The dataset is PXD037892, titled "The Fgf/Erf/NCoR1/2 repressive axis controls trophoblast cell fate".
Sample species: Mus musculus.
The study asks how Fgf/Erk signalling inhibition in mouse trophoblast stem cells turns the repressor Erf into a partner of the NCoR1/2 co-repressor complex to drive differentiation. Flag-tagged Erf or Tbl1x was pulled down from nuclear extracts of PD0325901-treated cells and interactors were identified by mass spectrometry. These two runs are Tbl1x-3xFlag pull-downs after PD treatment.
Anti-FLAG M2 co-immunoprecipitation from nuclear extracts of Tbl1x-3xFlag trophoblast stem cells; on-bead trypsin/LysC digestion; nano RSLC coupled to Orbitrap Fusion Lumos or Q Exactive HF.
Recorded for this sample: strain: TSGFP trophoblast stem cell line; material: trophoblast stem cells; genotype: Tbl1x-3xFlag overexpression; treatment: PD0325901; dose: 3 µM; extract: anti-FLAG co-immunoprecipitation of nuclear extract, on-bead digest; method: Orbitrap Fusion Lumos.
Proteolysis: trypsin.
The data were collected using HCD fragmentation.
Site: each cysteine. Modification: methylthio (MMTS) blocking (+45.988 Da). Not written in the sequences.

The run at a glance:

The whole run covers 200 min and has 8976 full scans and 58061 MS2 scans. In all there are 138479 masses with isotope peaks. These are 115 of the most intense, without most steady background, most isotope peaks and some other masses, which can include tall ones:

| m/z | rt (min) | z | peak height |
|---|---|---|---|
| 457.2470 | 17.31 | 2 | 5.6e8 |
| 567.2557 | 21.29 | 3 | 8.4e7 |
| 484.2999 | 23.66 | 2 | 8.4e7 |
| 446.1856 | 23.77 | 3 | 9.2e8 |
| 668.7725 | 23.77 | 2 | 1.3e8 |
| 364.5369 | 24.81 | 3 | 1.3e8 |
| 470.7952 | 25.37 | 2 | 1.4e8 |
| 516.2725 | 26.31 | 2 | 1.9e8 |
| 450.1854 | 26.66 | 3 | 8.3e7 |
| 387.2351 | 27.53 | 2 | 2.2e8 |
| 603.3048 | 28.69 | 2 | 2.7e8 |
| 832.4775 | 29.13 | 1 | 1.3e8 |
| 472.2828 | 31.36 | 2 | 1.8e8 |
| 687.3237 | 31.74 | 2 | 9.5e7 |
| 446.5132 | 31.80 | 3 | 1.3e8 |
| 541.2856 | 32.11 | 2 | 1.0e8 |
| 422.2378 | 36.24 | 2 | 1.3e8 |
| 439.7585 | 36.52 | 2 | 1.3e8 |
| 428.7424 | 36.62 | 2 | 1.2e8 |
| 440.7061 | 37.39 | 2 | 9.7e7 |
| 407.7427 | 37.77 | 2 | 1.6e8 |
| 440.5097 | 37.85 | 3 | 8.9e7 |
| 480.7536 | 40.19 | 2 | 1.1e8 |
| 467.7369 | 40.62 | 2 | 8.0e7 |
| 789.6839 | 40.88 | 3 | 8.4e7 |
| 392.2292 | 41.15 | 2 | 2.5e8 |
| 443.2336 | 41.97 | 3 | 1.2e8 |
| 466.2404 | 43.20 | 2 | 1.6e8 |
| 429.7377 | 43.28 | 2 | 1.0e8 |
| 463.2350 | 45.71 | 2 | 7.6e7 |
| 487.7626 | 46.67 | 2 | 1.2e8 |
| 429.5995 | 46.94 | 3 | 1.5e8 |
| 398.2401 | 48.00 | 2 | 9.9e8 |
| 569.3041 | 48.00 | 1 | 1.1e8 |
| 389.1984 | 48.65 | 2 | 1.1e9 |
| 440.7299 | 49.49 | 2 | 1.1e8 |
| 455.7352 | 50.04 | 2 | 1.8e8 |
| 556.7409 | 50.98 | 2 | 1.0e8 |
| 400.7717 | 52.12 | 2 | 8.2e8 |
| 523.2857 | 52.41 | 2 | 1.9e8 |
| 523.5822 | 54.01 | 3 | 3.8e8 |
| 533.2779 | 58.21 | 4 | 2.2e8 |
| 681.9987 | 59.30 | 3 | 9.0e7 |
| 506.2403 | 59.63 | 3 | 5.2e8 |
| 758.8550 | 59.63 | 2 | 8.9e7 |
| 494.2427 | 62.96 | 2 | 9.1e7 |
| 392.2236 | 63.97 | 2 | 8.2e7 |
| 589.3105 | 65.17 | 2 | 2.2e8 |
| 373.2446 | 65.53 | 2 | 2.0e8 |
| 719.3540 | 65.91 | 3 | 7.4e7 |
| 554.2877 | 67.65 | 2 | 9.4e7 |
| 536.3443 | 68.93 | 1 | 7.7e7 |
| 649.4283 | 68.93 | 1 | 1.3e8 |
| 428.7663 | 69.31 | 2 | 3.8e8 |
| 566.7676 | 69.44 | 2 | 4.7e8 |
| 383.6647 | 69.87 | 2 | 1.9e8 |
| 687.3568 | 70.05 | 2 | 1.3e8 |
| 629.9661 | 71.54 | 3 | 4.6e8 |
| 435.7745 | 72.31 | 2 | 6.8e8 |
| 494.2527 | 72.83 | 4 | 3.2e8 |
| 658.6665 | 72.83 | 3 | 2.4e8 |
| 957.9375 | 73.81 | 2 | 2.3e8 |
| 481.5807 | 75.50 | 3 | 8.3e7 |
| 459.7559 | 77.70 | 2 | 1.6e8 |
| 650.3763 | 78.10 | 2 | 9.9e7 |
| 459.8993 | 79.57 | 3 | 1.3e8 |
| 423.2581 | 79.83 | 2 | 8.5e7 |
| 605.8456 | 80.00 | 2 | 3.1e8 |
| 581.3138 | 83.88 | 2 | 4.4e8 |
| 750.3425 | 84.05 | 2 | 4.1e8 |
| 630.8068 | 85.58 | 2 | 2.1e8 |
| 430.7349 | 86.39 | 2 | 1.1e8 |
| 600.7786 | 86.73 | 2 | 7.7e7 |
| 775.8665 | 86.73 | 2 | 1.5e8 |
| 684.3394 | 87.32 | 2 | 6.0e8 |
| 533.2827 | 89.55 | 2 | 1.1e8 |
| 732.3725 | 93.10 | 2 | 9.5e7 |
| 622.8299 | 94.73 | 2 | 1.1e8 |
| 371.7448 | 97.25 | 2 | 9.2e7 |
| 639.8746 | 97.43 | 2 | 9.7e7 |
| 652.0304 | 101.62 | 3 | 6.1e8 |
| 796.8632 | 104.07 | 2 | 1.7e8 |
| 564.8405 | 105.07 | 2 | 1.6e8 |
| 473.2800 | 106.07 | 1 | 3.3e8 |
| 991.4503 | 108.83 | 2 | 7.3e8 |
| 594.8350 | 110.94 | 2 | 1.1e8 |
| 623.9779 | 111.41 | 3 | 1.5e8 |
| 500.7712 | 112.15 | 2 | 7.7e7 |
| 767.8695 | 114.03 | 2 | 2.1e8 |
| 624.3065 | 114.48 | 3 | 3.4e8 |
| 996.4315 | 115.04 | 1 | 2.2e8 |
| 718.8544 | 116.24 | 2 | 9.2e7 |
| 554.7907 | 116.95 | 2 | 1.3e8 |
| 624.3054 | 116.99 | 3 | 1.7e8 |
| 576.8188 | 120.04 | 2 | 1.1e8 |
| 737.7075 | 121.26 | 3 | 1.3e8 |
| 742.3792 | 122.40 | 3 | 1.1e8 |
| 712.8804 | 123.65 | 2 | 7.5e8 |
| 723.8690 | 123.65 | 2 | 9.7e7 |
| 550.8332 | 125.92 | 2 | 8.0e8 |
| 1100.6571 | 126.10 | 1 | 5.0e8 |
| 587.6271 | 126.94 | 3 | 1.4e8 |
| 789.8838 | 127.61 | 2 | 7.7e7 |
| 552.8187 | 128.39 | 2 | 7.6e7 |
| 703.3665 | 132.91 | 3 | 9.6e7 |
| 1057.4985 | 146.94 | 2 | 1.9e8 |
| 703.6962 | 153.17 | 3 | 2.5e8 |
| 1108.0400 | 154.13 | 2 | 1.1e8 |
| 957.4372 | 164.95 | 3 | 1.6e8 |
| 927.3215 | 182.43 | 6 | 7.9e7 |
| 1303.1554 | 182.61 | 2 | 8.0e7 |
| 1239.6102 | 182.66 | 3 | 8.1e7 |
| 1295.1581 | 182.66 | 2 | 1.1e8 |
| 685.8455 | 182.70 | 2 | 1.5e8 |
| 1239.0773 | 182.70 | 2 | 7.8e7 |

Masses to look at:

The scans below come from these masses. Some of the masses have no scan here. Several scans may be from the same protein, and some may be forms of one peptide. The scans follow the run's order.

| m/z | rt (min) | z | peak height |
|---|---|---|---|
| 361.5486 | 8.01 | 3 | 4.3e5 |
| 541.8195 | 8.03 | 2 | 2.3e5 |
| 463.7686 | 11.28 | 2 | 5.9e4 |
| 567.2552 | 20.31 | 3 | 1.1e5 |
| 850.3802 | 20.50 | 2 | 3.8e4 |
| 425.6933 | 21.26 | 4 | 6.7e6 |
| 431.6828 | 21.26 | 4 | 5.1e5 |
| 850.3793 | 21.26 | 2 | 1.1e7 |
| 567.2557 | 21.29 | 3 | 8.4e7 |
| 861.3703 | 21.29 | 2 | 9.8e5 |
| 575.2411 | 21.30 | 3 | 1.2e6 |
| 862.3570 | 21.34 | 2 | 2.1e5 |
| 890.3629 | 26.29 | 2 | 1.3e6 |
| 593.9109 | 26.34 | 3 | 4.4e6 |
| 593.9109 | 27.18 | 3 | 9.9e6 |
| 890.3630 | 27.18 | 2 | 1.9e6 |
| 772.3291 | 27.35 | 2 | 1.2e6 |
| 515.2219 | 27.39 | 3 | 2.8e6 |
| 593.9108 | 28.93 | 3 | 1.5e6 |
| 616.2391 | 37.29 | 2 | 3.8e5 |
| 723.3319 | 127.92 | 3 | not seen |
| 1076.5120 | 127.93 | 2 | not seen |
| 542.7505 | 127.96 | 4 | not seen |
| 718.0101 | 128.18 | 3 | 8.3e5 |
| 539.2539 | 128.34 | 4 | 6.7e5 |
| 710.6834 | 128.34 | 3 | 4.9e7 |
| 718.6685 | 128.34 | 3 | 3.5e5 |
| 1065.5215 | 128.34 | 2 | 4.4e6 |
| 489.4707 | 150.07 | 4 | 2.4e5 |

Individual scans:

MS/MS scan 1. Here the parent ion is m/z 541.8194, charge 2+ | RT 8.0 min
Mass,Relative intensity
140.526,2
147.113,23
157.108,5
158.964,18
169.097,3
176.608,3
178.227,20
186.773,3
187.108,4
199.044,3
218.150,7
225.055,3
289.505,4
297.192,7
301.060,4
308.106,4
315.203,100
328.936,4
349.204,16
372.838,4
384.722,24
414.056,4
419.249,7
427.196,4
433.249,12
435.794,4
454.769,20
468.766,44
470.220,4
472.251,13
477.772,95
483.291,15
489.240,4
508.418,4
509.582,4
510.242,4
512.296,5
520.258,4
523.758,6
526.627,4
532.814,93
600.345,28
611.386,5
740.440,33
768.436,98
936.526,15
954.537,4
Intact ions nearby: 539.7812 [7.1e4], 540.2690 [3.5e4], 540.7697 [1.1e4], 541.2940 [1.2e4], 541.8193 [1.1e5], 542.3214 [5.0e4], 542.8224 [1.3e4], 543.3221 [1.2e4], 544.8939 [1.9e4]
Proposed sequence: RVSEKPAPAK (very strong)
Source protein: DNA topoisomerase 2-alpha (Top2a, Q01320)
Marked peaks: [(147.113, "y_1"), (169.097, "int. PA"), (187.108, "int. VS"), (218.150, "y_2"), (297.192, "y_3-H2O"), (315.203, "y_3"), (349.204, "b_6++"), (384.722, "b_7++"), (433.249, "b_8++"), (468.766, "b_9++"), (472.251, "b_4"), (483.291, "y_5"), (532.814, "prec-H2O++"), (600.345, "b_5"), (611.386, "y_6"), (740.440, "a_7"), (768.436, "b_7"), (936.526, "b_9")]

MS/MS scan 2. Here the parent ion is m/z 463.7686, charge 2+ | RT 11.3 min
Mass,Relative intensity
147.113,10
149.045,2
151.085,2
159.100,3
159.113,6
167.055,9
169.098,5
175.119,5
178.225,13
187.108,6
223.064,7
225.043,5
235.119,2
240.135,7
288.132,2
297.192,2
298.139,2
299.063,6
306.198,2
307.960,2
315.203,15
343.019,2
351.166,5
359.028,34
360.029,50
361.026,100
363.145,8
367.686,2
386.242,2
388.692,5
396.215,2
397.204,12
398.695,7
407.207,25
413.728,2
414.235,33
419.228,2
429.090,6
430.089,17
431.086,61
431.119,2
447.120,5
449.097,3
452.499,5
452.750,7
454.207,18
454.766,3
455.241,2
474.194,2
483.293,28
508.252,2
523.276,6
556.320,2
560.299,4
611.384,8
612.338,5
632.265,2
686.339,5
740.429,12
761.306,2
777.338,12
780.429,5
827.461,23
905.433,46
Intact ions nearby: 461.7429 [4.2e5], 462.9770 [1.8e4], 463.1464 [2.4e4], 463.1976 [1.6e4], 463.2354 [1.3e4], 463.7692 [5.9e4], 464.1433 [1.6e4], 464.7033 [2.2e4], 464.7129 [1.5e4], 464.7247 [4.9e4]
Compared with scan 1, this peptide measures about 156.10 Da lighter. Recurring here: scan 1's y_1, y_3, y_5 and y_6. Shifted by that mass: scan 1's b_7 to 612.338 (b_6 here), b_9 to 780.429 (b_8 here).
Proposed sequence: VSEKPAPAK (very strong)
Source protein: DNA topoisomerase 2-alpha (Top2a, Q01320)
Marked peaks: [(147.113, "y_1"), (159.113, "a_2"), (169.098, "b_2-H2O"), (187.108, "b_2"), (240.135, "int. APA"), (297.192, "y_3-H2O"), (298.139, "b_3-H2O"), (306.198, "y_6++"), (315.203, "y_3"), (386.242, "y_4"), (414.235, "y_8++"), (454.766, "prec-H2O++"), (483.293, "y_5"), (611.384, "y_6"), (612.338, "b_6"), (740.429, "y_7"), (780.429, "b_8"), (827.461, "y_8")]

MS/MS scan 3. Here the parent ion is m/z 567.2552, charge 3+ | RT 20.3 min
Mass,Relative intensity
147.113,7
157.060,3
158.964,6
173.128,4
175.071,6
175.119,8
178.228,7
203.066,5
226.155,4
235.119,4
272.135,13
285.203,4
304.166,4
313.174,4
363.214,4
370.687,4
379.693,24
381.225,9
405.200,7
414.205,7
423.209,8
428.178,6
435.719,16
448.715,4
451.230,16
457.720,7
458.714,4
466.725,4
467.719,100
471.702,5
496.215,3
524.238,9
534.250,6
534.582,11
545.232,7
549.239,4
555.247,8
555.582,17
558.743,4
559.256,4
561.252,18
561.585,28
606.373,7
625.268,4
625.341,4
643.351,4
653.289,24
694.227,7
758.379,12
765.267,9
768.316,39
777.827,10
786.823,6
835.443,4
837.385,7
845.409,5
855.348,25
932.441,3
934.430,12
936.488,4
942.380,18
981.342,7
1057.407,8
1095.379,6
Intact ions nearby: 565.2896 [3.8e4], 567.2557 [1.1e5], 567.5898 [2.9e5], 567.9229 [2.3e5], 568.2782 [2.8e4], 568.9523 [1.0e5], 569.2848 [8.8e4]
Proposed sequence: RKPSSSDSSDSDFER (very strong)
Source protein: DNA topoisomerase 2-alpha (Top2a, Q01320)
Marked peaks: [(157.060, "int. SS-H2O"), (175.071, "int. SS"), (175.119, "y_1"), (203.066, "int. SD"), (226.155, "int. KP"), (285.203, "b_2"), (313.174, "b_6-H2O++"), (370.687, "b_7-H2O++"), (379.693, "b_7++"), (414.205, "b_8-H2O++"), (423.209, "b_8++"), (428.178, "y_7++"), (451.230, "y_3"), (457.720, "b_9-H2O++"), (466.725, "b_9++"), (524.238, "b_10++"), (561.252, "prec-H2O+++"), (561.585, "prec-NH3+++"), (625.268, "b_12++"), (625.341, "b_6-H2O"), (643.351, "b_6"), (653.289, "y_5"), (758.379, "b_7"), (768.316, "y_6"), (845.409, "b_8"), (855.348, "y_7"), (932.441, "b_9"), (942.380, "y_8"), (1057.407, "y_9")]

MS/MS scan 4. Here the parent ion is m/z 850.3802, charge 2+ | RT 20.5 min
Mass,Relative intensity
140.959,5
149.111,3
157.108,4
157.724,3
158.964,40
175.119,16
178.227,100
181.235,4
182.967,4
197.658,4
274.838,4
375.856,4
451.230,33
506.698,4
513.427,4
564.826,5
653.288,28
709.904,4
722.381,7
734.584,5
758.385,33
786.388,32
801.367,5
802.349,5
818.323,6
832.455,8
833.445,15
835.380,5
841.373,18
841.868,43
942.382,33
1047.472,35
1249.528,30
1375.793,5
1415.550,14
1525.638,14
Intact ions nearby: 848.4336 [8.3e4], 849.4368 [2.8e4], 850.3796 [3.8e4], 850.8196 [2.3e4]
Same neutral mass as scan 3, at another charge and at about the same time. Recurring here: that scan's b_7, y_1, y_3, y_5 and y_8.
Proposed sequence: RKPSSSDSSDSDFER (strong)
Source protein: DNA topoisomerase 2-alpha (Top2a, Q01320)
Marked peaks: [(157.108, "y_1-H2O"), (175.119, "y_1"), (451.230, "y_3"), (653.288, "y_5"), (758.385, "b_7"), (841.373, "prec-H2O++"), (841.868, "prec-NH3++"), (942.382, "y_8"), (1047.472, "b_10"), (1249.528, "b_12"), (1415.550, "y_13"), (1525.638, "b_14")]

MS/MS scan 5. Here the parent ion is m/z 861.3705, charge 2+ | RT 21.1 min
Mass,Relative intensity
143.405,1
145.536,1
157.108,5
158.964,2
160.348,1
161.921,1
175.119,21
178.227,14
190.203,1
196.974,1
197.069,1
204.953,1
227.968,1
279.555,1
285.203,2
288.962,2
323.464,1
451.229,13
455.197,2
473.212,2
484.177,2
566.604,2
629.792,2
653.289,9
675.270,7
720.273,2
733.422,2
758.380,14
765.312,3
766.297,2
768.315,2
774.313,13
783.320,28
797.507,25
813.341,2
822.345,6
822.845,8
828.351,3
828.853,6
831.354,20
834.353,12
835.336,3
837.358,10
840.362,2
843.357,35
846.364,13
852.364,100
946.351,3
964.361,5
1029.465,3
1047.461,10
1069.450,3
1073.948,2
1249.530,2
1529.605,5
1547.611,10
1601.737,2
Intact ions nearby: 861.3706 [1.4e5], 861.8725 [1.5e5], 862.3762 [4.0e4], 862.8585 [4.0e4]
Proposed sequence: RKPSSSDSSDSDFER, carrying a sodium ion in place of a proton (+21.982 Da) at an undetermined site (weak)
Source protein: DNA topoisomerase 2-alpha (Top2a, Q01320), if the peptide is right
Marked peaks: [(157.108, "y_1-H2O"), (175.119, "y_1"), (285.203, "b_2"), (455.197, "y_3-H2O"), (473.212, "y_3"), (675.270, "y_5"), (758.380, "b_7"), (765.312, "b_14-H2O++"), (774.313, "b_14++"), (783.320, "y_14++"), (852.364, "prec-H2O++"), (946.351, "y_8-H2O"), (964.361, "y_8"), (1029.465, "b_10-H2O"), (1047.461, "b_10"), (1249.530, "b_12"), (1529.605, "b_14-H2O"), (1547.611, "b_14")]

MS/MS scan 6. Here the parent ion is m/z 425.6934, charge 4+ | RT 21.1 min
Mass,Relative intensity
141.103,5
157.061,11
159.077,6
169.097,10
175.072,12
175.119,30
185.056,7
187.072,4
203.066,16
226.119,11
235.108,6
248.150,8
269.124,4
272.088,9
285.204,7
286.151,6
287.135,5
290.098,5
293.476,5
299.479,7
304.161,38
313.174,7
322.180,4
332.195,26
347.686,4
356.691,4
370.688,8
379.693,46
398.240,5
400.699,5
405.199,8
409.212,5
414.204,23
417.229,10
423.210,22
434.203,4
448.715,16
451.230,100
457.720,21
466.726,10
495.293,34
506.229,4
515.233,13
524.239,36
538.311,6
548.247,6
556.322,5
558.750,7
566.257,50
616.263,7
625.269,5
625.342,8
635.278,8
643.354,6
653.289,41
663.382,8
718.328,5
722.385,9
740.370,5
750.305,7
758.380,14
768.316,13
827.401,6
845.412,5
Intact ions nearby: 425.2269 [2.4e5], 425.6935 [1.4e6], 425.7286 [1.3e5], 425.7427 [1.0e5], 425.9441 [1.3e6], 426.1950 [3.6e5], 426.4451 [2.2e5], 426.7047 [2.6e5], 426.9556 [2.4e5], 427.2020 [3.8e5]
Same neutral mass as scan 3, in a different charge state. The peaks in common include scan 3's b_8++, b_9++, b_10++, b_12++, y_1, y_3, y_5 and y_6.
Proposed sequence: RKPSSSDSSDSDFER (very strong)
Source protein: DNA topoisomerase 2-alpha (Top2a, Q01320)
Marked peaks: [(157.061, "int. SS-H2O"), (175.072, "int. SS"), (175.119, "y_1"), (185.056, "int. SD-H2O"), (203.066, "int. SD"), (226.119, "y_3++"), (272.088, "int. SSD-H2O"), (285.204, "b_2"), (286.151, "y_2-H2O"), (287.135, "y_2-NH3"), (290.098, "int. SSD"), (304.161, "y_2"), (313.174, "b_6-H2O++"), (322.180, "b_6++"), (370.688, "b_7-H2O++"), (379.693, "b_7++"), (414.204, "b_8-H2O++"), (423.210, "b_8++"), (434.203, "y_3-NH3"), (451.230, "y_3"), (457.720, "b_9-H2O++"), (466.726, "b_9++"), (515.233, "b_10-H2O++"), (524.239, "b_10++"), (538.311, "b_5-H2O"), (548.247, "y_4-H2O"), (556.322, "b_5"), (558.750, "b_11-H2O++"), (566.257, "y_4"), (616.263, "b_12-H2O++"), (625.269, "b_12++"), (625.342, "b_6-H2O"), (635.278, "y_5-H2O"), (643.354, "b_6"), (653.289, "y_5"), (740.370, "b_7-H2O"), (750.305, "y_6-H2O"), (758.380, "b_7"), (768.316, "y_6"), (827.401, "b_8-H2O"), (845.412, "b_8")]

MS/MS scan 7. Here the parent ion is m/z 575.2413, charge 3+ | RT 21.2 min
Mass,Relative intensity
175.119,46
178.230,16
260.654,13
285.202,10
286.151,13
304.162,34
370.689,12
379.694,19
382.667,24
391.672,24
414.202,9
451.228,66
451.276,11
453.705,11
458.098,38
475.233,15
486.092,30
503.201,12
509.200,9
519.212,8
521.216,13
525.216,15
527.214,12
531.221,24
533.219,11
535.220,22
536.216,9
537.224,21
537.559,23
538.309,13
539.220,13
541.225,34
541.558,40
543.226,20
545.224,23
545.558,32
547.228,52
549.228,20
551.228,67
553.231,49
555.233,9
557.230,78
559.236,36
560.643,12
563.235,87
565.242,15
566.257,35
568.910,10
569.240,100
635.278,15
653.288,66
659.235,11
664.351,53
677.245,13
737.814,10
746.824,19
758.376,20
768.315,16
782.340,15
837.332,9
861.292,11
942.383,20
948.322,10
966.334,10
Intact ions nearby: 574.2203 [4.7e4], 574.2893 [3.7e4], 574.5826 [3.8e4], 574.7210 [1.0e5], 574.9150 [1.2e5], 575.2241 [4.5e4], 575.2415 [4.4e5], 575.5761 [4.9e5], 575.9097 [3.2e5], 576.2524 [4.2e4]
Relative to scan 4, this peptide measures about 23.96 Da heavier. The peaks in common include that scan's b_7, y_1, y_3 and y_5. Shifted by that mass: scan 4's y_8 to 966.334.
Proposed sequence: RKPSSSDSSDSDFER with an aluminium ion in place of three protons (+23.958 Da) (unlocalised) (strong)
Source protein: DNA topoisomerase 2-alpha (Top2a, Q01320)
Marked peaks: [(175.119, "y_1"), (285.202, "b_2"), (286.151, "y_2-H2O"), (304.162, "y_2"), (370.689, "b_7-H2O++"), (379.694, "b_7++"), (414.202, "b_8-H2O++"), (451.228, "y_3"), (451.276, "b_4-H2O"), (527.214, "b_10-H2O++"), (536.216, "b_10++"), (538.309, "b_5-H2O"), (549.228, "y_4-NH3"), (566.257, "y_4"), (569.240, "prec-H2O+++"), (635.278, "y_5-H2O"), (653.288, "y_5"), (758.376, "b_7"), (861.292, "y_7-H2O"), (948.322, "y_8-H2O"), (966.334, "y_8")]

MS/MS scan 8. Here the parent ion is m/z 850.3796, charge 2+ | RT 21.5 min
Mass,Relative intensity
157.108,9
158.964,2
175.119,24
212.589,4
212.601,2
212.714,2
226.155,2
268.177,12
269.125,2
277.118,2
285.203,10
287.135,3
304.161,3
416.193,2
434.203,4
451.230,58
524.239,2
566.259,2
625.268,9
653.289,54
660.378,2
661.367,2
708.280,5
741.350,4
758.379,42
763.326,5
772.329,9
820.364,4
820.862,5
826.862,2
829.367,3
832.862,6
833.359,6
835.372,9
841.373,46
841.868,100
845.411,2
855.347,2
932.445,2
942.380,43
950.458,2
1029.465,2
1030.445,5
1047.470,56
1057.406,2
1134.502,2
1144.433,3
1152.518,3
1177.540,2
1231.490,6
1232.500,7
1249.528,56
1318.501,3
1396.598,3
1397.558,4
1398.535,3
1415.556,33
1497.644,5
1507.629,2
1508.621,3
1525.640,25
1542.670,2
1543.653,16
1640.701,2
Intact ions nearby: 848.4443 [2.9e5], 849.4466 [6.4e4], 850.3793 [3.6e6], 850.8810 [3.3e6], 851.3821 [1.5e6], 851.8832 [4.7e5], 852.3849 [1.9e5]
The same neutral mass as scan 6, in a different charge state and at about the same time. The peaks in common include scan 6's b_8, b_10++, b_12++, y_1, y_2, y_3, y_4 and y_5.
Proposed sequence: RKPSSSDSSDSDFER (very strong)
Source protein: DNA topoisomerase 2-alpha (Top2a, Q01320)
Marked peaks: [(157.108, "y_1-H2O"), (175.119, "y_1"), (226.155, "int. KP"), (268.177, "b_2-NH3"), (277.118, "int. FE"), (285.203, "b_2"), (287.135, "y_2-NH3"), (304.161, "y_2"), (434.203, "y_3-NH3"), (451.230, "y_3"), (524.239, "b_10++"), (566.259, "y_4"), (625.268, "b_12++"), (653.289, "y_5"), (708.280, "y_13++"), (741.350, "b_7-NH3"), (758.379, "b_7"), (763.326, "b_14++"), (772.329, "y_14++"), (841.373, "prec-H2O++"), (841.868, "prec-NH3++"), (845.411, "b_8"), (855.347, "y_7"), (932.445, "b_9"), (942.380, "y_8"), (1029.465, "b_10-H2O"), (1030.445, "b_10-NH3"), (1047.470, "b_10"), (1057.406, "y_9"), (1134.502, "b_11"), (1144.433, "y_10"), (1232.500, "b_12-NH3"), (1249.528, "b_12"), (1318.501, "y_12"), (1396.598, "b_13"), (1398.535, "y_13-NH3"), (1415.556, "y_13"), (1497.644, "a_14"), (1507.629, "b_14-H2O"), (1508.621, "b_14-NH3"), (1525.640, "b_14"), (1543.653, "y_14")]

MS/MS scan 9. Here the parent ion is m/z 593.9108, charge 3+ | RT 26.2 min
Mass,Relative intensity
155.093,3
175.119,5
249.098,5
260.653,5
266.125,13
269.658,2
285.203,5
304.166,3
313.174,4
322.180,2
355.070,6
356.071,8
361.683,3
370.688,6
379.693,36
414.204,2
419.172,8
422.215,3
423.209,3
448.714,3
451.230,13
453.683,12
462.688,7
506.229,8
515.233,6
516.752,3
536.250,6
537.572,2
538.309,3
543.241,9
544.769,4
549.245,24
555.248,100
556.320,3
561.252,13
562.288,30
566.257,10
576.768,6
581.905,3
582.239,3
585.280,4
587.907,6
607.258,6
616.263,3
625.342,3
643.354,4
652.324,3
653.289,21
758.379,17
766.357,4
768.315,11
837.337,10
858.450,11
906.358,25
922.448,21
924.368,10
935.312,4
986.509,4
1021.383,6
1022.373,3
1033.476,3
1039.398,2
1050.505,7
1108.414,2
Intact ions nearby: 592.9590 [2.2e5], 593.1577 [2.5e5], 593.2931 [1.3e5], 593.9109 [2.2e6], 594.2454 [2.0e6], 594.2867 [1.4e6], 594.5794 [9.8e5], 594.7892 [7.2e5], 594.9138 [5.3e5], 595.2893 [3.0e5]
Against scan 4, this peptide measures about 79.96 Da heavier. Shared peaks include scan 4's b_7, y_1, y_3 and y_5.
Proposed sequence: RKPSSSDSS[Phospho]DSDFER (strong)
Source protein: DNA topoisomerase 2-alpha (Top2a, Q01320)
Marked peaks: [(175.119, "y_1"), (269.658, "b_5-H2O++"), (285.203, "b_2"), (313.174, "b_6-H2O++"), (322.180, "b_6++"), (370.688, "b_7-H2O++"), (379.693, "b_7++"), (414.204, "b_8-H2O++"), (419.172, "y_7-H3PO4++"), (423.209, "b_8++"), (451.230, "y_3"), (462.688, "y_8-H3PO4++"), (515.233, "b_10-H3PO4++"), (538.309, "b_5-H2O"), (556.320, "b_5"), (561.252, "prec-H3PO4+++"), (566.257, "y_4"), (587.907, "prec-H2O+++"), (616.263, "b_12-H3PO4++"), (625.342, "b_6-H2O"), (643.354, "b_6"), (653.289, "y_5"), (758.379, "b_7"), (768.315, "y_6"), (837.337, "y_7-H3PO4"), (924.368, "y_8-H3PO4"), (935.312, "y_7"), (1039.398, "y_9-H3PO4")]

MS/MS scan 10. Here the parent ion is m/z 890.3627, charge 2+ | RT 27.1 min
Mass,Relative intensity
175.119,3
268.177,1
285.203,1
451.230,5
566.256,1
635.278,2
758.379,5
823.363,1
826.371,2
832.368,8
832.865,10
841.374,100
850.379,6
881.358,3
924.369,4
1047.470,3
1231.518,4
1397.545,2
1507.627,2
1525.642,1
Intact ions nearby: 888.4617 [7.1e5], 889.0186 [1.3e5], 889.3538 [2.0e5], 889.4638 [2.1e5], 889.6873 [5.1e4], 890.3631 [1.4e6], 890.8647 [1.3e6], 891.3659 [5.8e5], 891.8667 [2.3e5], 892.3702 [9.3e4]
The same neutral mass as scan 9, at another charge. A modification may sit on another residue here, which would move the fragments between the two sites. Recurring here: scan 9's b_2, b_7, y_1, y_3 and y_4.
Proposed sequence: RKPSSSDSSDS[Phospho]DFER (strong)
Source protein: DNA topoisomerase 2-alpha (Top2a, Q01320)
Marked peaks: [(175.119, "y_1"), (268.177, "b_2-NH3"), (285.203, "b_2"), (451.230, "y_3"), (566.256, "y_4"), (635.278, "y_5-H3PO4"), (758.379, "b_7"), (841.374, "prec-H3PO4++"), (881.358, "prec-H2O++"), (924.369, "y_8-H3PO4"), (1047.470, "b_10"), (1231.518, "b_12-H3PO4"), (1397.545, "y_13-H3PO4"), (1507.627, "b_14-H3PO4"), (1525.642, "y_14-H3PO4")]

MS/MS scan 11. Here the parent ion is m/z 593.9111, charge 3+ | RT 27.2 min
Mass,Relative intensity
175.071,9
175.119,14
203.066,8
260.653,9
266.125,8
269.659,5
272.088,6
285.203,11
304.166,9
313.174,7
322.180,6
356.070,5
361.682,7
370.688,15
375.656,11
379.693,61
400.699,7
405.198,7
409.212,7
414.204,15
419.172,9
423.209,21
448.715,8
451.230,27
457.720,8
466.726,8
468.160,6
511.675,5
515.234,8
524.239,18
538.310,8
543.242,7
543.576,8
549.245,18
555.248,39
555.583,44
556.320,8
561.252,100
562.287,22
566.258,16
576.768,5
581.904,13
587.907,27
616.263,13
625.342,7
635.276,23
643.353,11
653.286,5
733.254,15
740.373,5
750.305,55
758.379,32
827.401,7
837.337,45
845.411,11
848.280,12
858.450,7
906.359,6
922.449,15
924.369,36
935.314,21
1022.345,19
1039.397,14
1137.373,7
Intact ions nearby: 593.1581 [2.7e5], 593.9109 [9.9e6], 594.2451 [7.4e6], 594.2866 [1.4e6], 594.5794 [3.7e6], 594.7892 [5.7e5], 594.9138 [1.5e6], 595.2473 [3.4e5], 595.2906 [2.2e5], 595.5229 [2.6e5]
The same neutral mass as scan 10, in a different charge state and at about the same time. Recurring here: that scan's b_2, b_7, y_1, y_3 and y_4.
Proposed sequence: RKPSSSDSSDS[Phospho]DFER (very strong)
Source protein: DNA topoisomerase 2-alpha (Top2a, Q01320)
Marked peaks: [(175.071, "int. SS"), (175.119, "y_1"), (203.066, "int. SD"), (269.659, "b_5-H2O++"), (285.203, "b_2"), (313.174, "b_6-H2O++"), (322.180, "b_6++"), (370.688, "b_7-H2O++"), (375.656, "y_6-H3PO4++"), (379.693, "b_7++"), (414.204, "b_8-H2O++"), (419.172, "y_7-H3PO4++"), (423.209, "b_8++"), (451.230, "y_3"), (457.720, "b_9-H2O++"), (466.726, "b_9++"), (468.160, "y_7++"), (511.675, "y_8++"), (515.234, "b_10-H2O++"), (524.239, "b_10++"), (538.310, "b_5-H2O"), (556.320, "b_5"), (561.252, "prec-H3PO4+++"), (566.258, "y_4"), (587.907, "prec-H2O+++"), (616.263, "b_12-H3PO4++"), (625.342, "b_6-H2O"), (635.276, "y_5-H3PO4"), (643.353, "b_6"), (733.254, "y_5"), (740.373, "b_7-H2O"), (750.305, "y_6-H3PO4"), (758.379, "b_7"), (827.401, "b_8-H2O"), (837.337, "y_7-H3PO4"), (845.411, "b_8"), (848.280, "y_6"), (924.369, "y_8-H3PO4"), (935.314, "y_7"), (1022.345, "y_8"), (1039.397, "y_9-H3PO4"), (1137.373, "y_9")]

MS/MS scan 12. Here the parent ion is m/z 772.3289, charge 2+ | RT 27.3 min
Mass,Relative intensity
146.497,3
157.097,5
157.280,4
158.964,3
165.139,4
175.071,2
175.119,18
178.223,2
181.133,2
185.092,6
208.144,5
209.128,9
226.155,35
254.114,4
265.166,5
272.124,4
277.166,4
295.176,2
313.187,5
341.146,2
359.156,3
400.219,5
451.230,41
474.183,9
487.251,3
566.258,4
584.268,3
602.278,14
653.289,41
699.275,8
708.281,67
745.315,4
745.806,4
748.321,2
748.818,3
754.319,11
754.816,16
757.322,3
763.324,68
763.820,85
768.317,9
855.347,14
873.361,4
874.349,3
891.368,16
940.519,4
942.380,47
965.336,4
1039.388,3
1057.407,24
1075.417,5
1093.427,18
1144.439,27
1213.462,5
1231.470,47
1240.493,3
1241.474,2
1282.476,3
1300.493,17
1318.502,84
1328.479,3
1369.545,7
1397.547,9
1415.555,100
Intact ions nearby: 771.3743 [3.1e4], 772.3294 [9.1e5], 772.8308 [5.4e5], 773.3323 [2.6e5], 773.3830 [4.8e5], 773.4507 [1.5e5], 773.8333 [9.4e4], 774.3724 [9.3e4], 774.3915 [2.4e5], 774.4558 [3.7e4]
Relative to scan 3, this peptide measures about 156.10 Da lighter. Shared peaks include that scan's y_1, y_3, y_5, y_6, y_7, y_8 and y_9. Moved by the same mass: that scan's b_6 to 487.251 (b_5 here), b_7 to 602.278 (b_6 here).
Proposed sequence: KPSSSDSSDSDFER (very strong)
Source protein: DNA topoisomerase 2-alpha (Top2a, Q01320)
Marked peaks: [(157.097, "int. PS-CO"), (175.071, "int. SS"), (175.119, "y_1"), (185.092, "int. PS"), (208.144, "b_2-H2O"), (209.128, "b_2-NH3"), (226.155, "b_2"), (254.114, "int. PSS-H2O"), (272.124, "int. PSS"), (295.176, "b_3-H2O"), (313.187, "b_3"), (359.156, "int. PSSS"), (400.219, "b_4"), (451.230, "y_3"), (474.183, "int. PSSSD"), (487.251, "b_5"), (566.258, "y_4"), (584.268, "b_6-H2O"), (602.278, "b_6"), (653.289, "y_5"), (699.275, "y_13-H2O++"), (708.281, "y_13++"), (763.324, "prec-H2O++"), (763.820, "prec-NH3++"), (768.317, "y_6"), (855.347, "y_7"), (873.361, "b_9-H2O"), (874.349, "b_9-NH3"), (891.368, "b_9"), (942.380, "y_8"), (1039.388, "y_9-H2O"), (1057.407, "y_9"), (1075.417, "b_11-H2O"), (1093.427, "b_11"), (1144.439, "y_10"), (1213.462, "y_11-H2O"), (1231.470, "y_11"), (1240.493, "b_12"), (1300.493, "y_12-H2O"), (1318.502, "y_12"), (1369.545, "b_13"), (1397.547, "y_13-H2O"), (1415.555, "y_13")]

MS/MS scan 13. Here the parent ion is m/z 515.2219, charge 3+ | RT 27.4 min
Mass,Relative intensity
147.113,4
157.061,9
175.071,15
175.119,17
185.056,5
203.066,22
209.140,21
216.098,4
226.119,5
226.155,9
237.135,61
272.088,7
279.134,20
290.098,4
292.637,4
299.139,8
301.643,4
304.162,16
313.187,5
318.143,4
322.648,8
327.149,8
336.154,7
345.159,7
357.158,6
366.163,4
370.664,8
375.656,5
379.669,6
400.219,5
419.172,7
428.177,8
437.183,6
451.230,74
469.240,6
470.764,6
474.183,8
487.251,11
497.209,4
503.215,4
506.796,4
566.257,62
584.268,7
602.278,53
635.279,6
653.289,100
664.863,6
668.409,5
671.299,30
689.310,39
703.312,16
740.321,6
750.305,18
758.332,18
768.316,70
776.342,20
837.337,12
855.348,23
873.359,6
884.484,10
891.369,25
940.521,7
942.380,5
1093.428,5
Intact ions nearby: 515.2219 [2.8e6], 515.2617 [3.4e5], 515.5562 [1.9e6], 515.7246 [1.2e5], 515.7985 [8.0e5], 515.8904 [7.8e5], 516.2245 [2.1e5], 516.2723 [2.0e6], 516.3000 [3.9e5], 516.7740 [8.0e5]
Same neutral mass as scan 12, at another charge and at about the same time. Shared peaks include that scan's b_11, y_1, y_3, y_4, y_5, y_6, y_7 and y_8.
Proposed sequence: KPSSSDSSDSDFER (very strong)
Source protein: DNA topoisomerase 2-alpha (Top2a, Q01320)
Marked peaks: [(157.061, "int. SS-H2O"), (175.071, "int. SS"), (175.119, "y_1"), (185.056, "int. SD-H2O"), (203.066, "int. SD"), (226.119, "y_3++"), (226.155, "b_2"), (272.088, "int. SSD-H2O"), (290.098, "int. SSD"), (292.637, "b_6-H2O++"), (301.643, "b_6++"), (304.162, "y_2"), (313.187, "b_3"), (318.143, "y_5-H2O++"), (327.149, "y_5++"), (336.154, "b_7-H2O++"), (345.159, "b_7++"), (375.656, "y_6-H2O++"), (379.669, "b_8-H2O++"), (400.219, "b_4"), (419.172, "y_7-H2O++"), (428.177, "y_7++"), (437.183, "b_9-H2O++"), (451.230, "y_3"), (469.240, "b_5-H2O"), (474.183, "int. PSSSD"), (487.251, "b_5"), (566.257, "y_4"), (584.268, "b_6-H2O"), (602.278, "b_6"), (635.279, "y_5-H2O"), (653.289, "y_5"), (671.299, "b_7-H2O"), (689.310, "b_7"), (750.305, "y_6-H2O"), (758.332, "b_8-H2O"), (768.316, "y_6"), (776.342, "b_8"), (837.337, "y_7-H2O"), (855.348, "y_7"), (873.359, "b_9-H2O"), (891.369, "b_9"), (942.380, "y_8"), (1093.428, "b_11")]

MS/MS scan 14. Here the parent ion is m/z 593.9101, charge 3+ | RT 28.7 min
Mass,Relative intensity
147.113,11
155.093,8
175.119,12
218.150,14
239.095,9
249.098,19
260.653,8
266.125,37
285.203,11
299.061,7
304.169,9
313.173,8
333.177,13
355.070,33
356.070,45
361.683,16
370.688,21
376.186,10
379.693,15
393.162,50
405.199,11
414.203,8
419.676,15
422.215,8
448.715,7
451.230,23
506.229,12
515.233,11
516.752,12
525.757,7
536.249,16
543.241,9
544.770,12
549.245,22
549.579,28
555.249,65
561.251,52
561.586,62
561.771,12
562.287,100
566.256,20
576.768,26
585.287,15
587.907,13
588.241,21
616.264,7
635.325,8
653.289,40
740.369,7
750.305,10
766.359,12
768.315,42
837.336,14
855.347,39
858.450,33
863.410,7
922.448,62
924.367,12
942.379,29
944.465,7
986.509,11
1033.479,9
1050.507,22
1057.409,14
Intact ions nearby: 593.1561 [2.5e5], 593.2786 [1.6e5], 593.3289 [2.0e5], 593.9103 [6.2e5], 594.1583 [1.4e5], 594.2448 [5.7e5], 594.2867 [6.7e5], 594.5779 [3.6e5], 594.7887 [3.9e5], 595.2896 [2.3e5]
Proposed sequence: no confident match

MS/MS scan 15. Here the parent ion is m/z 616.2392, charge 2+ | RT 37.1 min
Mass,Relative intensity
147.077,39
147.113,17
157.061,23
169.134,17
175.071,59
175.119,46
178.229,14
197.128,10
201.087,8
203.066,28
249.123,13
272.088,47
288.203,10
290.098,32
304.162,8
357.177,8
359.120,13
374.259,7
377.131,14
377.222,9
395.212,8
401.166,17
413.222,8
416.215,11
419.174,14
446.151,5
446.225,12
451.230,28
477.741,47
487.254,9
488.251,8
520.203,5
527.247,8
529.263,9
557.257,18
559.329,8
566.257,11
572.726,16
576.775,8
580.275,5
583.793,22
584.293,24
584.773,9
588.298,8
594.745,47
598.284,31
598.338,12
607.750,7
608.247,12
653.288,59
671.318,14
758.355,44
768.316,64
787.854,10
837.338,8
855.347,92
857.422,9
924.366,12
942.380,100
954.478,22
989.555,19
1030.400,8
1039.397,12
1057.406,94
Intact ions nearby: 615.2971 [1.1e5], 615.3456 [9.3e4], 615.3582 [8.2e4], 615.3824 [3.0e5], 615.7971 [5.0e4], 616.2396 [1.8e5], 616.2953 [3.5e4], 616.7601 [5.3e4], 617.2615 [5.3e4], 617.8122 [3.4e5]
Relative to scan 12, the neutral mass is about 312.18 Da lighter. The peaks in common include scan 12's y_1, y_3, y_4, y_5, y_6, y_7, y_8 and y_9. Moved by the same mass: scan 12's b_5 to 175.071 (b_2 here), b_6 to 290.098 (b_3 here).
Proposed sequence: SSDSSDSDFER (very strong)
Source protein: DNA topoisomerase 2-alpha (Top2a, Q01320)
Marked peaks: [(147.077, "a_2"), (157.061, "b_2-H2O"), (175.071, "b_2"), (175.119, "y_1"), (203.066, "int. SD"), (272.088, "b_3-H2O"), (290.098, "b_3"), (304.162, "y_2"), (359.120, "b_4-H2O"), (377.131, "b_4"), (419.174, "y_7-H2O++"), (446.151, "b_5-H2O"), (451.230, "y_3"), (520.203, "y_9-H2O++"), (566.257, "y_4"), (572.726, "y_10++"), (653.288, "y_5"), (768.316, "y_6"), (837.338, "y_7-H2O"), (855.347, "y_7"), (924.366, "y_8-H2O"), (942.380, "y_8"), (1039.397, "y_9-H2O"), (1057.406, "y_9")]

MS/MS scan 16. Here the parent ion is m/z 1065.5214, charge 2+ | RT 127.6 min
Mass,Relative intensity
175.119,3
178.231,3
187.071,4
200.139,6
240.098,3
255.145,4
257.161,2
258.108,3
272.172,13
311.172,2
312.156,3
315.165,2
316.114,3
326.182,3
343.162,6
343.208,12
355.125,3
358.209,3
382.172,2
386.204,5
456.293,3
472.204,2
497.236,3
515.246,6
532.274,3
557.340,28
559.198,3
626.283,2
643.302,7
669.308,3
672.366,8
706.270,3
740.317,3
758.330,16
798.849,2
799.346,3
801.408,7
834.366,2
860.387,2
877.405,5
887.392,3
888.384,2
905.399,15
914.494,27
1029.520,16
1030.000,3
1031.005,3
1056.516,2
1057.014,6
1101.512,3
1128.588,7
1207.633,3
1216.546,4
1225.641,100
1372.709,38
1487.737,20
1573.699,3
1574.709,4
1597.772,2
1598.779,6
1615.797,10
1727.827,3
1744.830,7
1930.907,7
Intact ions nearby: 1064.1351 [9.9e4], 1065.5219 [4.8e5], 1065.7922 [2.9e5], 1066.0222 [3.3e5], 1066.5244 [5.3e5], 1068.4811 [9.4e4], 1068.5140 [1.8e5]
Proposed sequence: AKGEEQDFPVDLEDTIAPR (very strong)
Source protein: DNA topoisomerase 2-alpha (Top2a, Q01320)
Marked peaks: [(175.119, "y_1"), (187.071, "int. GE"), (200.139, "b_2"), (240.098, "int. EQ-H2O"), (255.145, "y_2-NH3"), (257.161, "b_3"), (258.108, "int. EQ"), (272.172, "y_2"), (312.156, "int. PVD"), (315.165, "int. KGE"), (316.114, "int. GEE"), (326.182, "y_3-NH3"), (343.208, "y_3"), (358.209, "a_4"), (386.204, "b_4"), (456.293, "y_4"), (497.236, "b_5-H2O"), (515.246, "b_5"), (557.340, "y_5"), (626.283, "b_6-NH3"), (643.302, "b_6"), (669.308, "int. PVDLED"), (672.366, "y_6"), (740.317, "b_7-H2O"), (758.330, "b_7"), (801.408, "y_7"), (877.405, "a_8"), (887.392, "b_8-H2O"), (905.399, "b_8"), (914.494, "y_8"), (1029.520, "y_9"), (1030.000, "y_18++"), (1056.516, "prec-H2O++"), (1057.014, "prec-NH3++"), (1101.512, "b_10"), (1128.588, "y_10"), (1207.633, "y_11-H2O"), (1216.546, "b_11"), (1225.641, "y_11"), (1372.709, "y_12"), (1487.737, "y_13"), (1573.699, "b_14"), (1574.709, "b_14 isotope"), (1597.772, "y_14-H2O"), (1598.779, "y_14-NH3"), (1615.797, "y_14"), (1744.830, "y_15"), (1930.907, "y_17")]

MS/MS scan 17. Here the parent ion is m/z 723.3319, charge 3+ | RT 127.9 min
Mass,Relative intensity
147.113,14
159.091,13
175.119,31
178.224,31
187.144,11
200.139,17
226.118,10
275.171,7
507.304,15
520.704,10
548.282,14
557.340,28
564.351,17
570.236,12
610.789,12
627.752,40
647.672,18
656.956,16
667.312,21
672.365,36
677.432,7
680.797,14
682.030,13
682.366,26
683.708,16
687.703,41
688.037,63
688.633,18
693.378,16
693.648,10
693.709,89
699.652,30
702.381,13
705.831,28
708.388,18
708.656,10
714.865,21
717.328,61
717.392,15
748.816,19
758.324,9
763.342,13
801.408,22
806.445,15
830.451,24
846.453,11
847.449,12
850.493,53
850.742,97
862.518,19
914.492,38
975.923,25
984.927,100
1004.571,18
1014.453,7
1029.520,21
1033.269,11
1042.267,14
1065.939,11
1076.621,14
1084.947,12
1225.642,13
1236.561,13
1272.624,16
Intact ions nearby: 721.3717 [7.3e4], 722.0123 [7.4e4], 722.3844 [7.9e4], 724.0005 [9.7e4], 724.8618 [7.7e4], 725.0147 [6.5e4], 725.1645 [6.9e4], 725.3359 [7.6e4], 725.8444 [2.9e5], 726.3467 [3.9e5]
Proposed sequence: unknown

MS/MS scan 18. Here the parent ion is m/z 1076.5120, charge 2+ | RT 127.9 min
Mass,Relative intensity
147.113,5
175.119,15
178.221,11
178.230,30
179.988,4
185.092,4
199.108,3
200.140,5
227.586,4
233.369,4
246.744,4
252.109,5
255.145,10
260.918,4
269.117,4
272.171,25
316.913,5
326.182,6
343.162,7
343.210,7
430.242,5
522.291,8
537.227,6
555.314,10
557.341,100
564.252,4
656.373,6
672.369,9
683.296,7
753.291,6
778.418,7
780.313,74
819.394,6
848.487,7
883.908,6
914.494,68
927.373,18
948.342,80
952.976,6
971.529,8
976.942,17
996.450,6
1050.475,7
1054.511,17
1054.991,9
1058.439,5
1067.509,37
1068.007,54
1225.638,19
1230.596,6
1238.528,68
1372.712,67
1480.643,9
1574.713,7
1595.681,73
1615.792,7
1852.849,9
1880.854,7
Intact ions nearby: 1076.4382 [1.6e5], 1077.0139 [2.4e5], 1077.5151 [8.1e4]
Against scan 16, this peptide measures about 21.98 Da heavier. Recurring here: that scan's y_2, y_3, y_5, y_6, y_8, y_11, y_12 and y_14. Shifted by that mass: that scan's b_5 to 537.227, b_7 to 780.313, b_8 to 927.373, b_11 to 1238.528, b_14 to 1595.681.
Proposed sequence: AKGEEQDFPVDLEDTIAPR, carrying a sodium ion in place of a proton (+21.982 Da) at an undetermined site (strong)
Source protein: DNA topoisomerase 2-alpha (Top2a, Q01320)
Marked peaks: [(175.119, "y_1"), (200.140, "b_2"), (255.145, "y_2-NH3"), (272.171, "y_2"), (326.182, "y_3-NH3"), (343.210, "y_3"), (537.227, "b_5"), (557.341, "y_5"), (672.369, "y_6"), (780.313, "b_7"), (914.494, "y_8"), (927.373, "b_8"), (976.942, "y_17++"), (1067.509, "prec-H2O++"), (1068.007, "prec-NH3++"), (1225.638, "y_11"), (1238.528, "b_11"), (1372.712, "y_12"), (1480.643, "b_13"), (1595.681, "b_14"), (1615.792, "y_14"), (1852.849, "a_17"), (1880.854, "b_17")]

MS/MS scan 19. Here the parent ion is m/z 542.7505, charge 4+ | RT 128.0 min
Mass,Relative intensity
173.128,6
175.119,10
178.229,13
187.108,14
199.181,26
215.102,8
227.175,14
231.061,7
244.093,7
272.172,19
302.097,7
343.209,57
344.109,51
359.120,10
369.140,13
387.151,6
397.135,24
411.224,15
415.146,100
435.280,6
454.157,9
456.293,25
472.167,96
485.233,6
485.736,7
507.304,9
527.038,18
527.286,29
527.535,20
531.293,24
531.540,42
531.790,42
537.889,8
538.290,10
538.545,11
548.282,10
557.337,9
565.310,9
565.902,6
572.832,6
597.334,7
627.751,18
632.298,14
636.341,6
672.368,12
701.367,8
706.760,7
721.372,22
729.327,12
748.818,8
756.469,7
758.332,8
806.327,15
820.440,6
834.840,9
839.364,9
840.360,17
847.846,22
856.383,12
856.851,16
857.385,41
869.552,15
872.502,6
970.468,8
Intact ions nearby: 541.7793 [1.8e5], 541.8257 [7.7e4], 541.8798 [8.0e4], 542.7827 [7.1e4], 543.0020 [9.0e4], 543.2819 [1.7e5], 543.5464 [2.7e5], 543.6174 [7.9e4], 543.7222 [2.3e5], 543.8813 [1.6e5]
Against scan 16, this peptide measures about 37.94 Da heavier. The peaks in common include that scan's b_7, y_1, y_2, y_3, y_4, y_5 and y_6.
Proposed sequence: AKGEEQDFPVDLEDTIAPR with a calcium ion in place of two protons (+37.947 Da) (unlocalised) (strong)
Source protein: DNA topoisomerase 2-alpha (Top2a, Q01320)
Marked peaks: [(175.119, "y_1"), (272.172, "y_2"), (343.209, "y_3"), (369.140, "int. EEQ-H2O"), (387.151, "int. EEQ"), (456.293, "y_4"), (557.337, "y_5"), (627.751, "b_11++"), (632.298, "y_11++"), (672.368, "y_6"), (748.818, "b_13++"), (758.332, "b_7"), (806.327, "b_14++"), (847.846, "b_15-H2O++"), (856.851, "b_15++")]

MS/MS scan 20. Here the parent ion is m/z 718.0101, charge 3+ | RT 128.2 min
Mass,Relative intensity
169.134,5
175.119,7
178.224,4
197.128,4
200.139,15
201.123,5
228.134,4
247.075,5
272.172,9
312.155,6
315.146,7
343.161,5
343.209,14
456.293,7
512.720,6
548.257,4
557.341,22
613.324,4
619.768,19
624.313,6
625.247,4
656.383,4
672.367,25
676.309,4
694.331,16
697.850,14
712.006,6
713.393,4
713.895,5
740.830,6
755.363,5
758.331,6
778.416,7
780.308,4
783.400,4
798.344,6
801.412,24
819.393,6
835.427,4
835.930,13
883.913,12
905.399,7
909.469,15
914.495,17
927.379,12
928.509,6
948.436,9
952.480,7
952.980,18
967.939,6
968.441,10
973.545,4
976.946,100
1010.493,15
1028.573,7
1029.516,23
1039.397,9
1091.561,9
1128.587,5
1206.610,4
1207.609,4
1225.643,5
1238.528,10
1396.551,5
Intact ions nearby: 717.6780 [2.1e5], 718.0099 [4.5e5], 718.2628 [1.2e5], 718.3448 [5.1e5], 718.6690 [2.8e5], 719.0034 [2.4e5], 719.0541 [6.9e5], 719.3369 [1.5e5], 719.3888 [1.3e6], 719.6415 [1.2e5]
The same neutral mass as scan 18, in a different charge state and at about the same time. A modification may sit on another residue here, which would move the fragments between the two sites. Recurring here: that scan's y_1, y_2, y_3, y_5, y_6, y_8, y_11 and y_17++.
Proposed sequence: AKGEEQDFPVDLEDTIAPR plus a sodium ion in place of a proton (+21.982 Da), site not determined (strong)
Source protein: DNA topoisomerase 2-alpha (Top2a, Q01320)
Marked peaks: [(169.134, "int. PV-CO"), (175.119, "y_1"), (197.128, "int. PV"), (200.139, "b_2"), (272.172, "y_2"), (312.155, "int. PVD"), (343.209, "y_3"), (456.293, "y_4"), (512.720, "b_9++"), (557.341, "y_5"), (613.324, "y_11++"), (619.768, "b_11++"), (672.367, "y_6"), (676.309, "b_12++"), (694.331, "y_18+++"), (712.006, "prec-H2O+++"), (740.830, "b_13++"), (755.363, "y_13++"), (780.308, "b_7"), (783.400, "y_7-H2O"), (798.344, "b_14++"), (801.412, "y_7"), (819.393, "y_14++"), (883.913, "y_15++"), (914.495, "y_8"), (927.379, "b_8"), (948.436, "y_16++"), (967.939, "y_17-H2O++"), (968.441, "y_17-NH3++"), (976.946, "y_17++"), (1029.516, "y_9"), (1128.587, "y_10"), (1225.643, "y_11"), (1238.528, "b_11")]

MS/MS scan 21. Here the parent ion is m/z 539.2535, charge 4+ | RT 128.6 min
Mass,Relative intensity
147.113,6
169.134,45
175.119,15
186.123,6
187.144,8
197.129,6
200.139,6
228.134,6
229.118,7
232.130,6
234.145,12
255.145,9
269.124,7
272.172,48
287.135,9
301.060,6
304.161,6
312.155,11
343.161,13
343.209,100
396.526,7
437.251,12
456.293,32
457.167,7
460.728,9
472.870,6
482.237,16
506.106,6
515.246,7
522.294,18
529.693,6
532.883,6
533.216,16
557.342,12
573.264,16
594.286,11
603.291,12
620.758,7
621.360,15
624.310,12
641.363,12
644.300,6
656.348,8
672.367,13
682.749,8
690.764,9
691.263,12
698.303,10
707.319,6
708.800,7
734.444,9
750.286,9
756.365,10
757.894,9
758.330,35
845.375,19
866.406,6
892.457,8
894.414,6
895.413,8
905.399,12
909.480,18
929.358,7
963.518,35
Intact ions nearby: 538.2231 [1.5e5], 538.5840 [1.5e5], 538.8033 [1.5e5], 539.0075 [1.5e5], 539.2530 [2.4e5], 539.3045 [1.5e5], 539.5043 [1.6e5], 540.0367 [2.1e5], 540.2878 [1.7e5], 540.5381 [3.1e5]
Compared with scan 16, this peptide measures about 23.96 Da heavier. Recurring here: that scan's b_7, b_8, y_1, y_2, y_3, y_4, y_5 and y_6.
Proposed sequence: AKGEEQDFPVDLEDTIAPR with an aluminium ion in place of three protons (+23.958 Da); the site is not settled (strong)
Source protein: DNA topoisomerase 2-alpha (Top2a, Q01320)
Marked peaks: [(175.119, "y_1"), (200.139, "b_2"), (255.145, "y_2-NH3"), (272.172, "y_2"), (343.209, "y_3"), (456.293, "y_4"), (515.246, "b_5"), (557.342, "y_5"), (620.758, "b_11++"), (672.367, "y_6"), (758.330, "b_7"), (905.399, "b_8")]

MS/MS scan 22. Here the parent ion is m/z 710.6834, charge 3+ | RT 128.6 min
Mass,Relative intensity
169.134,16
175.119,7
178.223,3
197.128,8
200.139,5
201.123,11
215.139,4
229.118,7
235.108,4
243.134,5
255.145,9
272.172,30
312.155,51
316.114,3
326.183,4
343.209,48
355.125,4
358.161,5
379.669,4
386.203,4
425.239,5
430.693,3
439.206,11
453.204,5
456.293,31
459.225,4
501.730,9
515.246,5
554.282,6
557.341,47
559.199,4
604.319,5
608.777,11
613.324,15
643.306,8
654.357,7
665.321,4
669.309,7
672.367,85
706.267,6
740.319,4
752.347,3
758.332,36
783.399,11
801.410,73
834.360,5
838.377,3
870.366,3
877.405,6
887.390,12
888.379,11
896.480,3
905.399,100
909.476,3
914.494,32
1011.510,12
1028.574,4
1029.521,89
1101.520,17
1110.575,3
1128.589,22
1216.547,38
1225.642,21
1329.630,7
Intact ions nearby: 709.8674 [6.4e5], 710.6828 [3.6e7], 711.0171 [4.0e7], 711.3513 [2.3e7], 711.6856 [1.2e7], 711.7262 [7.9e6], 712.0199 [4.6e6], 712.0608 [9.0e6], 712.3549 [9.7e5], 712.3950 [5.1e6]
Same neutral mass as scan 16, in a different charge state. The peaks in common include that scan's y_4, y_5, y_6, y_7, y_8, y_9, y_10 and y_11.
Proposed sequence: AKGEEQDFPVDLEDTIAPR (very strong)
Source protein: DNA topoisomerase 2-alpha (Top2a, Q01320)
Marked peaks: [(169.134, "int. PV-CO"), (175.119, "y_1"), (197.128, "int. PV"), (200.139, "b_2"), (201.123, "int. DL-CO"), (215.139, "int. TI"), (229.118, "int. DL"), (243.134, "int. LE"), (255.145, "y_2-NH3"), (272.172, "y_2"), (312.155, "int. PVD"), (316.114, "int. GEE"), (326.183, "y_3-NH3"), (343.209, "y_3"), (358.161, "int. DLE"), (379.669, "b_7++"), (386.203, "b_4"), (425.239, "int. PVDL"), (453.204, "b_8++"), (456.293, "y_4"), (459.225, "int. DFPV"), (501.730, "b_9++"), (515.246, "b_5"), (554.282, "int. PVDLE"), (557.341, "y_5"), (604.319, "y_11-H2O++"), (608.777, "b_11++"), (613.324, "y_11++"), (643.306, "b_6"), (654.357, "y_6-H2O"), (665.321, "b_12++"), (669.309, "int. PVDLED"), (672.367, "y_6"), (740.319, "b_7-H2O"), (758.332, "b_7"), (783.399, "y_7-H2O"), (801.410, "y_7"), (877.405, "a_8"), (887.390, "b_8-H2O"), (888.379, "b_8-NH3"), (896.480, "y_8-H2O"), (905.399, "b_8"), (914.494, "y_8"), (1011.510, "y_9-H2O"), (1029.521, "y_9"), (1101.520, "b_10"), (1110.575, "y_10-H2O"), (1128.589, "y_10"), (1216.547, "b_11"), (1225.642, "y_11"), (1329.630, "b_12")]

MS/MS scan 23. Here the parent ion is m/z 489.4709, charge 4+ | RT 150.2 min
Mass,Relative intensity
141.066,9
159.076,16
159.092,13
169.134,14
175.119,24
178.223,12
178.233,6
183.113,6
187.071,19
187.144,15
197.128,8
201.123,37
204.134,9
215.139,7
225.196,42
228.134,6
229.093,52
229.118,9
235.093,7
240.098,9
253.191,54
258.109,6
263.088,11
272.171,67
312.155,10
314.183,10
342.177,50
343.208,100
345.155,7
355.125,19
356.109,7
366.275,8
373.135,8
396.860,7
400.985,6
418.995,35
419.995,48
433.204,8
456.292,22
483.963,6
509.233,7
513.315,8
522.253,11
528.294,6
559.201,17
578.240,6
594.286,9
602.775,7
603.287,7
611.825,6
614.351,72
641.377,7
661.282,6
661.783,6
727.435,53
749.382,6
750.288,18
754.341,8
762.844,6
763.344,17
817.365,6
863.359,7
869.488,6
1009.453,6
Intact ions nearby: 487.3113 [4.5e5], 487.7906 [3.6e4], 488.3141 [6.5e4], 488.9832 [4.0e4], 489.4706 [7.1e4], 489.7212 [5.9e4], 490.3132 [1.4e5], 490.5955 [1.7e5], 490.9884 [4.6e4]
Proposed sequence: GEEQDFPVDLEDTIAPR and an aluminium ion in place of three protons (+23.958 Da), position not fixed by the fragments (weak)
Source protein: DNA topoisomerase 2-alpha (Top2a, Q01320), if the peptide is right
Marked peaks: [(159.076, "a_2"), (175.119, "y_1"), (187.071, "b_2"), (272.171, "y_2"), (312.155, "int. PVD"), (343.208, "y_3"), (456.292, "y_4")]

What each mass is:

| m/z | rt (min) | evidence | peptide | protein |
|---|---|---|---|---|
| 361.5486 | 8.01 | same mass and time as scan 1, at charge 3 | RVSEKPAPAK | Top2a |
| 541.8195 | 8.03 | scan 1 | RVSEKPAPAK | Top2a |
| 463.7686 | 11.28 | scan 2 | VSEKPAPAK | Top2a |
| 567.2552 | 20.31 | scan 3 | RKPSSSDSSDSDFER | Top2a |
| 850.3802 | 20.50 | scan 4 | RKPSSSDSSDSDFER | Top2a |
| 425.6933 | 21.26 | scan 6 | RKPSSSDSSDSDFER | Top2a |
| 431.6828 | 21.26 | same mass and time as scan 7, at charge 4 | RKPSSSDSSDSDFER, carrying an aluminium ion in place of three protons (+23.958 Da) at an undetermined site | Top2a |
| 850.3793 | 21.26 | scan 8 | RKPSSSDSSDSDFER | Top2a |
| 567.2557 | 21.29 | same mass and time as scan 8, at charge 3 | RKPSSSDSSDSDFER | Top2a |
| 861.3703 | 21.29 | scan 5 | RKPSSSDSSDSDFER with a sodium ion in place of a proton (+21.982 Da); the site is not settled (only a guess) | Top2a, if the peptide is right |
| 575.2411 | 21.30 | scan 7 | RKPSSSDSSDSDFER and an aluminium ion in place of three protons (+23.958 Da), position not fixed by the fragments | Top2a |
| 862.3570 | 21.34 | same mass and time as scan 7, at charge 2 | RKPSSSDSSDSDFER, carrying an aluminium ion in place of three protons (+23.958 Da) at an undetermined site | Top2a |
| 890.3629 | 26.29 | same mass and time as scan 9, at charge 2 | RKPSSSDSS[Phospho]DSDFER | Top2a |
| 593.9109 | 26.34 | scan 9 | RKPSSSDSS[Phospho]DSDFER | Top2a |
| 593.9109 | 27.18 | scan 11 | RKPSSSDSSDS[Phospho]DFER | Top2a |
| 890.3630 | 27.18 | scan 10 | RKPSSSDSSDS[Phospho]DFER | Top2a |
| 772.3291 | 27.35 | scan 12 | KPSSSDSSDSDFER | Top2a |
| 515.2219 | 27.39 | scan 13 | KPSSSDSSDSDFER | Top2a |
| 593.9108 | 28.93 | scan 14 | not assigned | - |
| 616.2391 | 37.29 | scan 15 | SSDSSDSDFER | Top2a |
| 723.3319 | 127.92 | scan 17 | not assigned | - |
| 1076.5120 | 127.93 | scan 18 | AKGEEQDFPVDLEDTIAPR with a sodium ion in place of a proton (+21.982 Da) (unlocalised) | Top2a |
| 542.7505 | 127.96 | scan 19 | AKGEEQDFPVDLEDTIAPR with a calcium ion in place of two protons (+37.947 Da); the site is not settled | Top2a |
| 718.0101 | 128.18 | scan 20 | AKGEEQDFPVDLEDTIAPR + a sodium ion in place of a proton (+21.982 Da) (site open) | Top2a |
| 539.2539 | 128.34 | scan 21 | AKGEEQDFPVDLEDTIAPR with an aluminium ion in place of three protons (+23.958 Da) (unlocalised) | Top2a |
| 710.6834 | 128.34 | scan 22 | AKGEEQDFPVDLEDTIAPR | Top2a |
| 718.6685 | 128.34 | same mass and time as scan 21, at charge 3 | AKGEEQDFPVDLEDTIAPR plus an aluminium ion in place of three protons (+23.958 Da), site not determined | Top2a |
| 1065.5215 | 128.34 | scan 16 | AKGEEQDFPVDLEDTIAPR | Top2a |
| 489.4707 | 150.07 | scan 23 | GEEQDFPVDLEDTIAPR with an aluminium ion in place of three protons (+23.958 Da); the site is not settled (only a guess) | Top2a, if the peptide is right |

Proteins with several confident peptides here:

- Scans 1, 2, 3, 4, 6, 7, 8, 9, 10, 11, 12, 13, 15, 16, 18, 19, 20, 21 and 22: 6 peptides of DNA topoisomerase 2-alpha (Top2a, Q01320). These scans cover residues 1446-1455, 1462-1476 and 1487-1505 of its 1528 residues. Scans 5 and 23 may belong here too.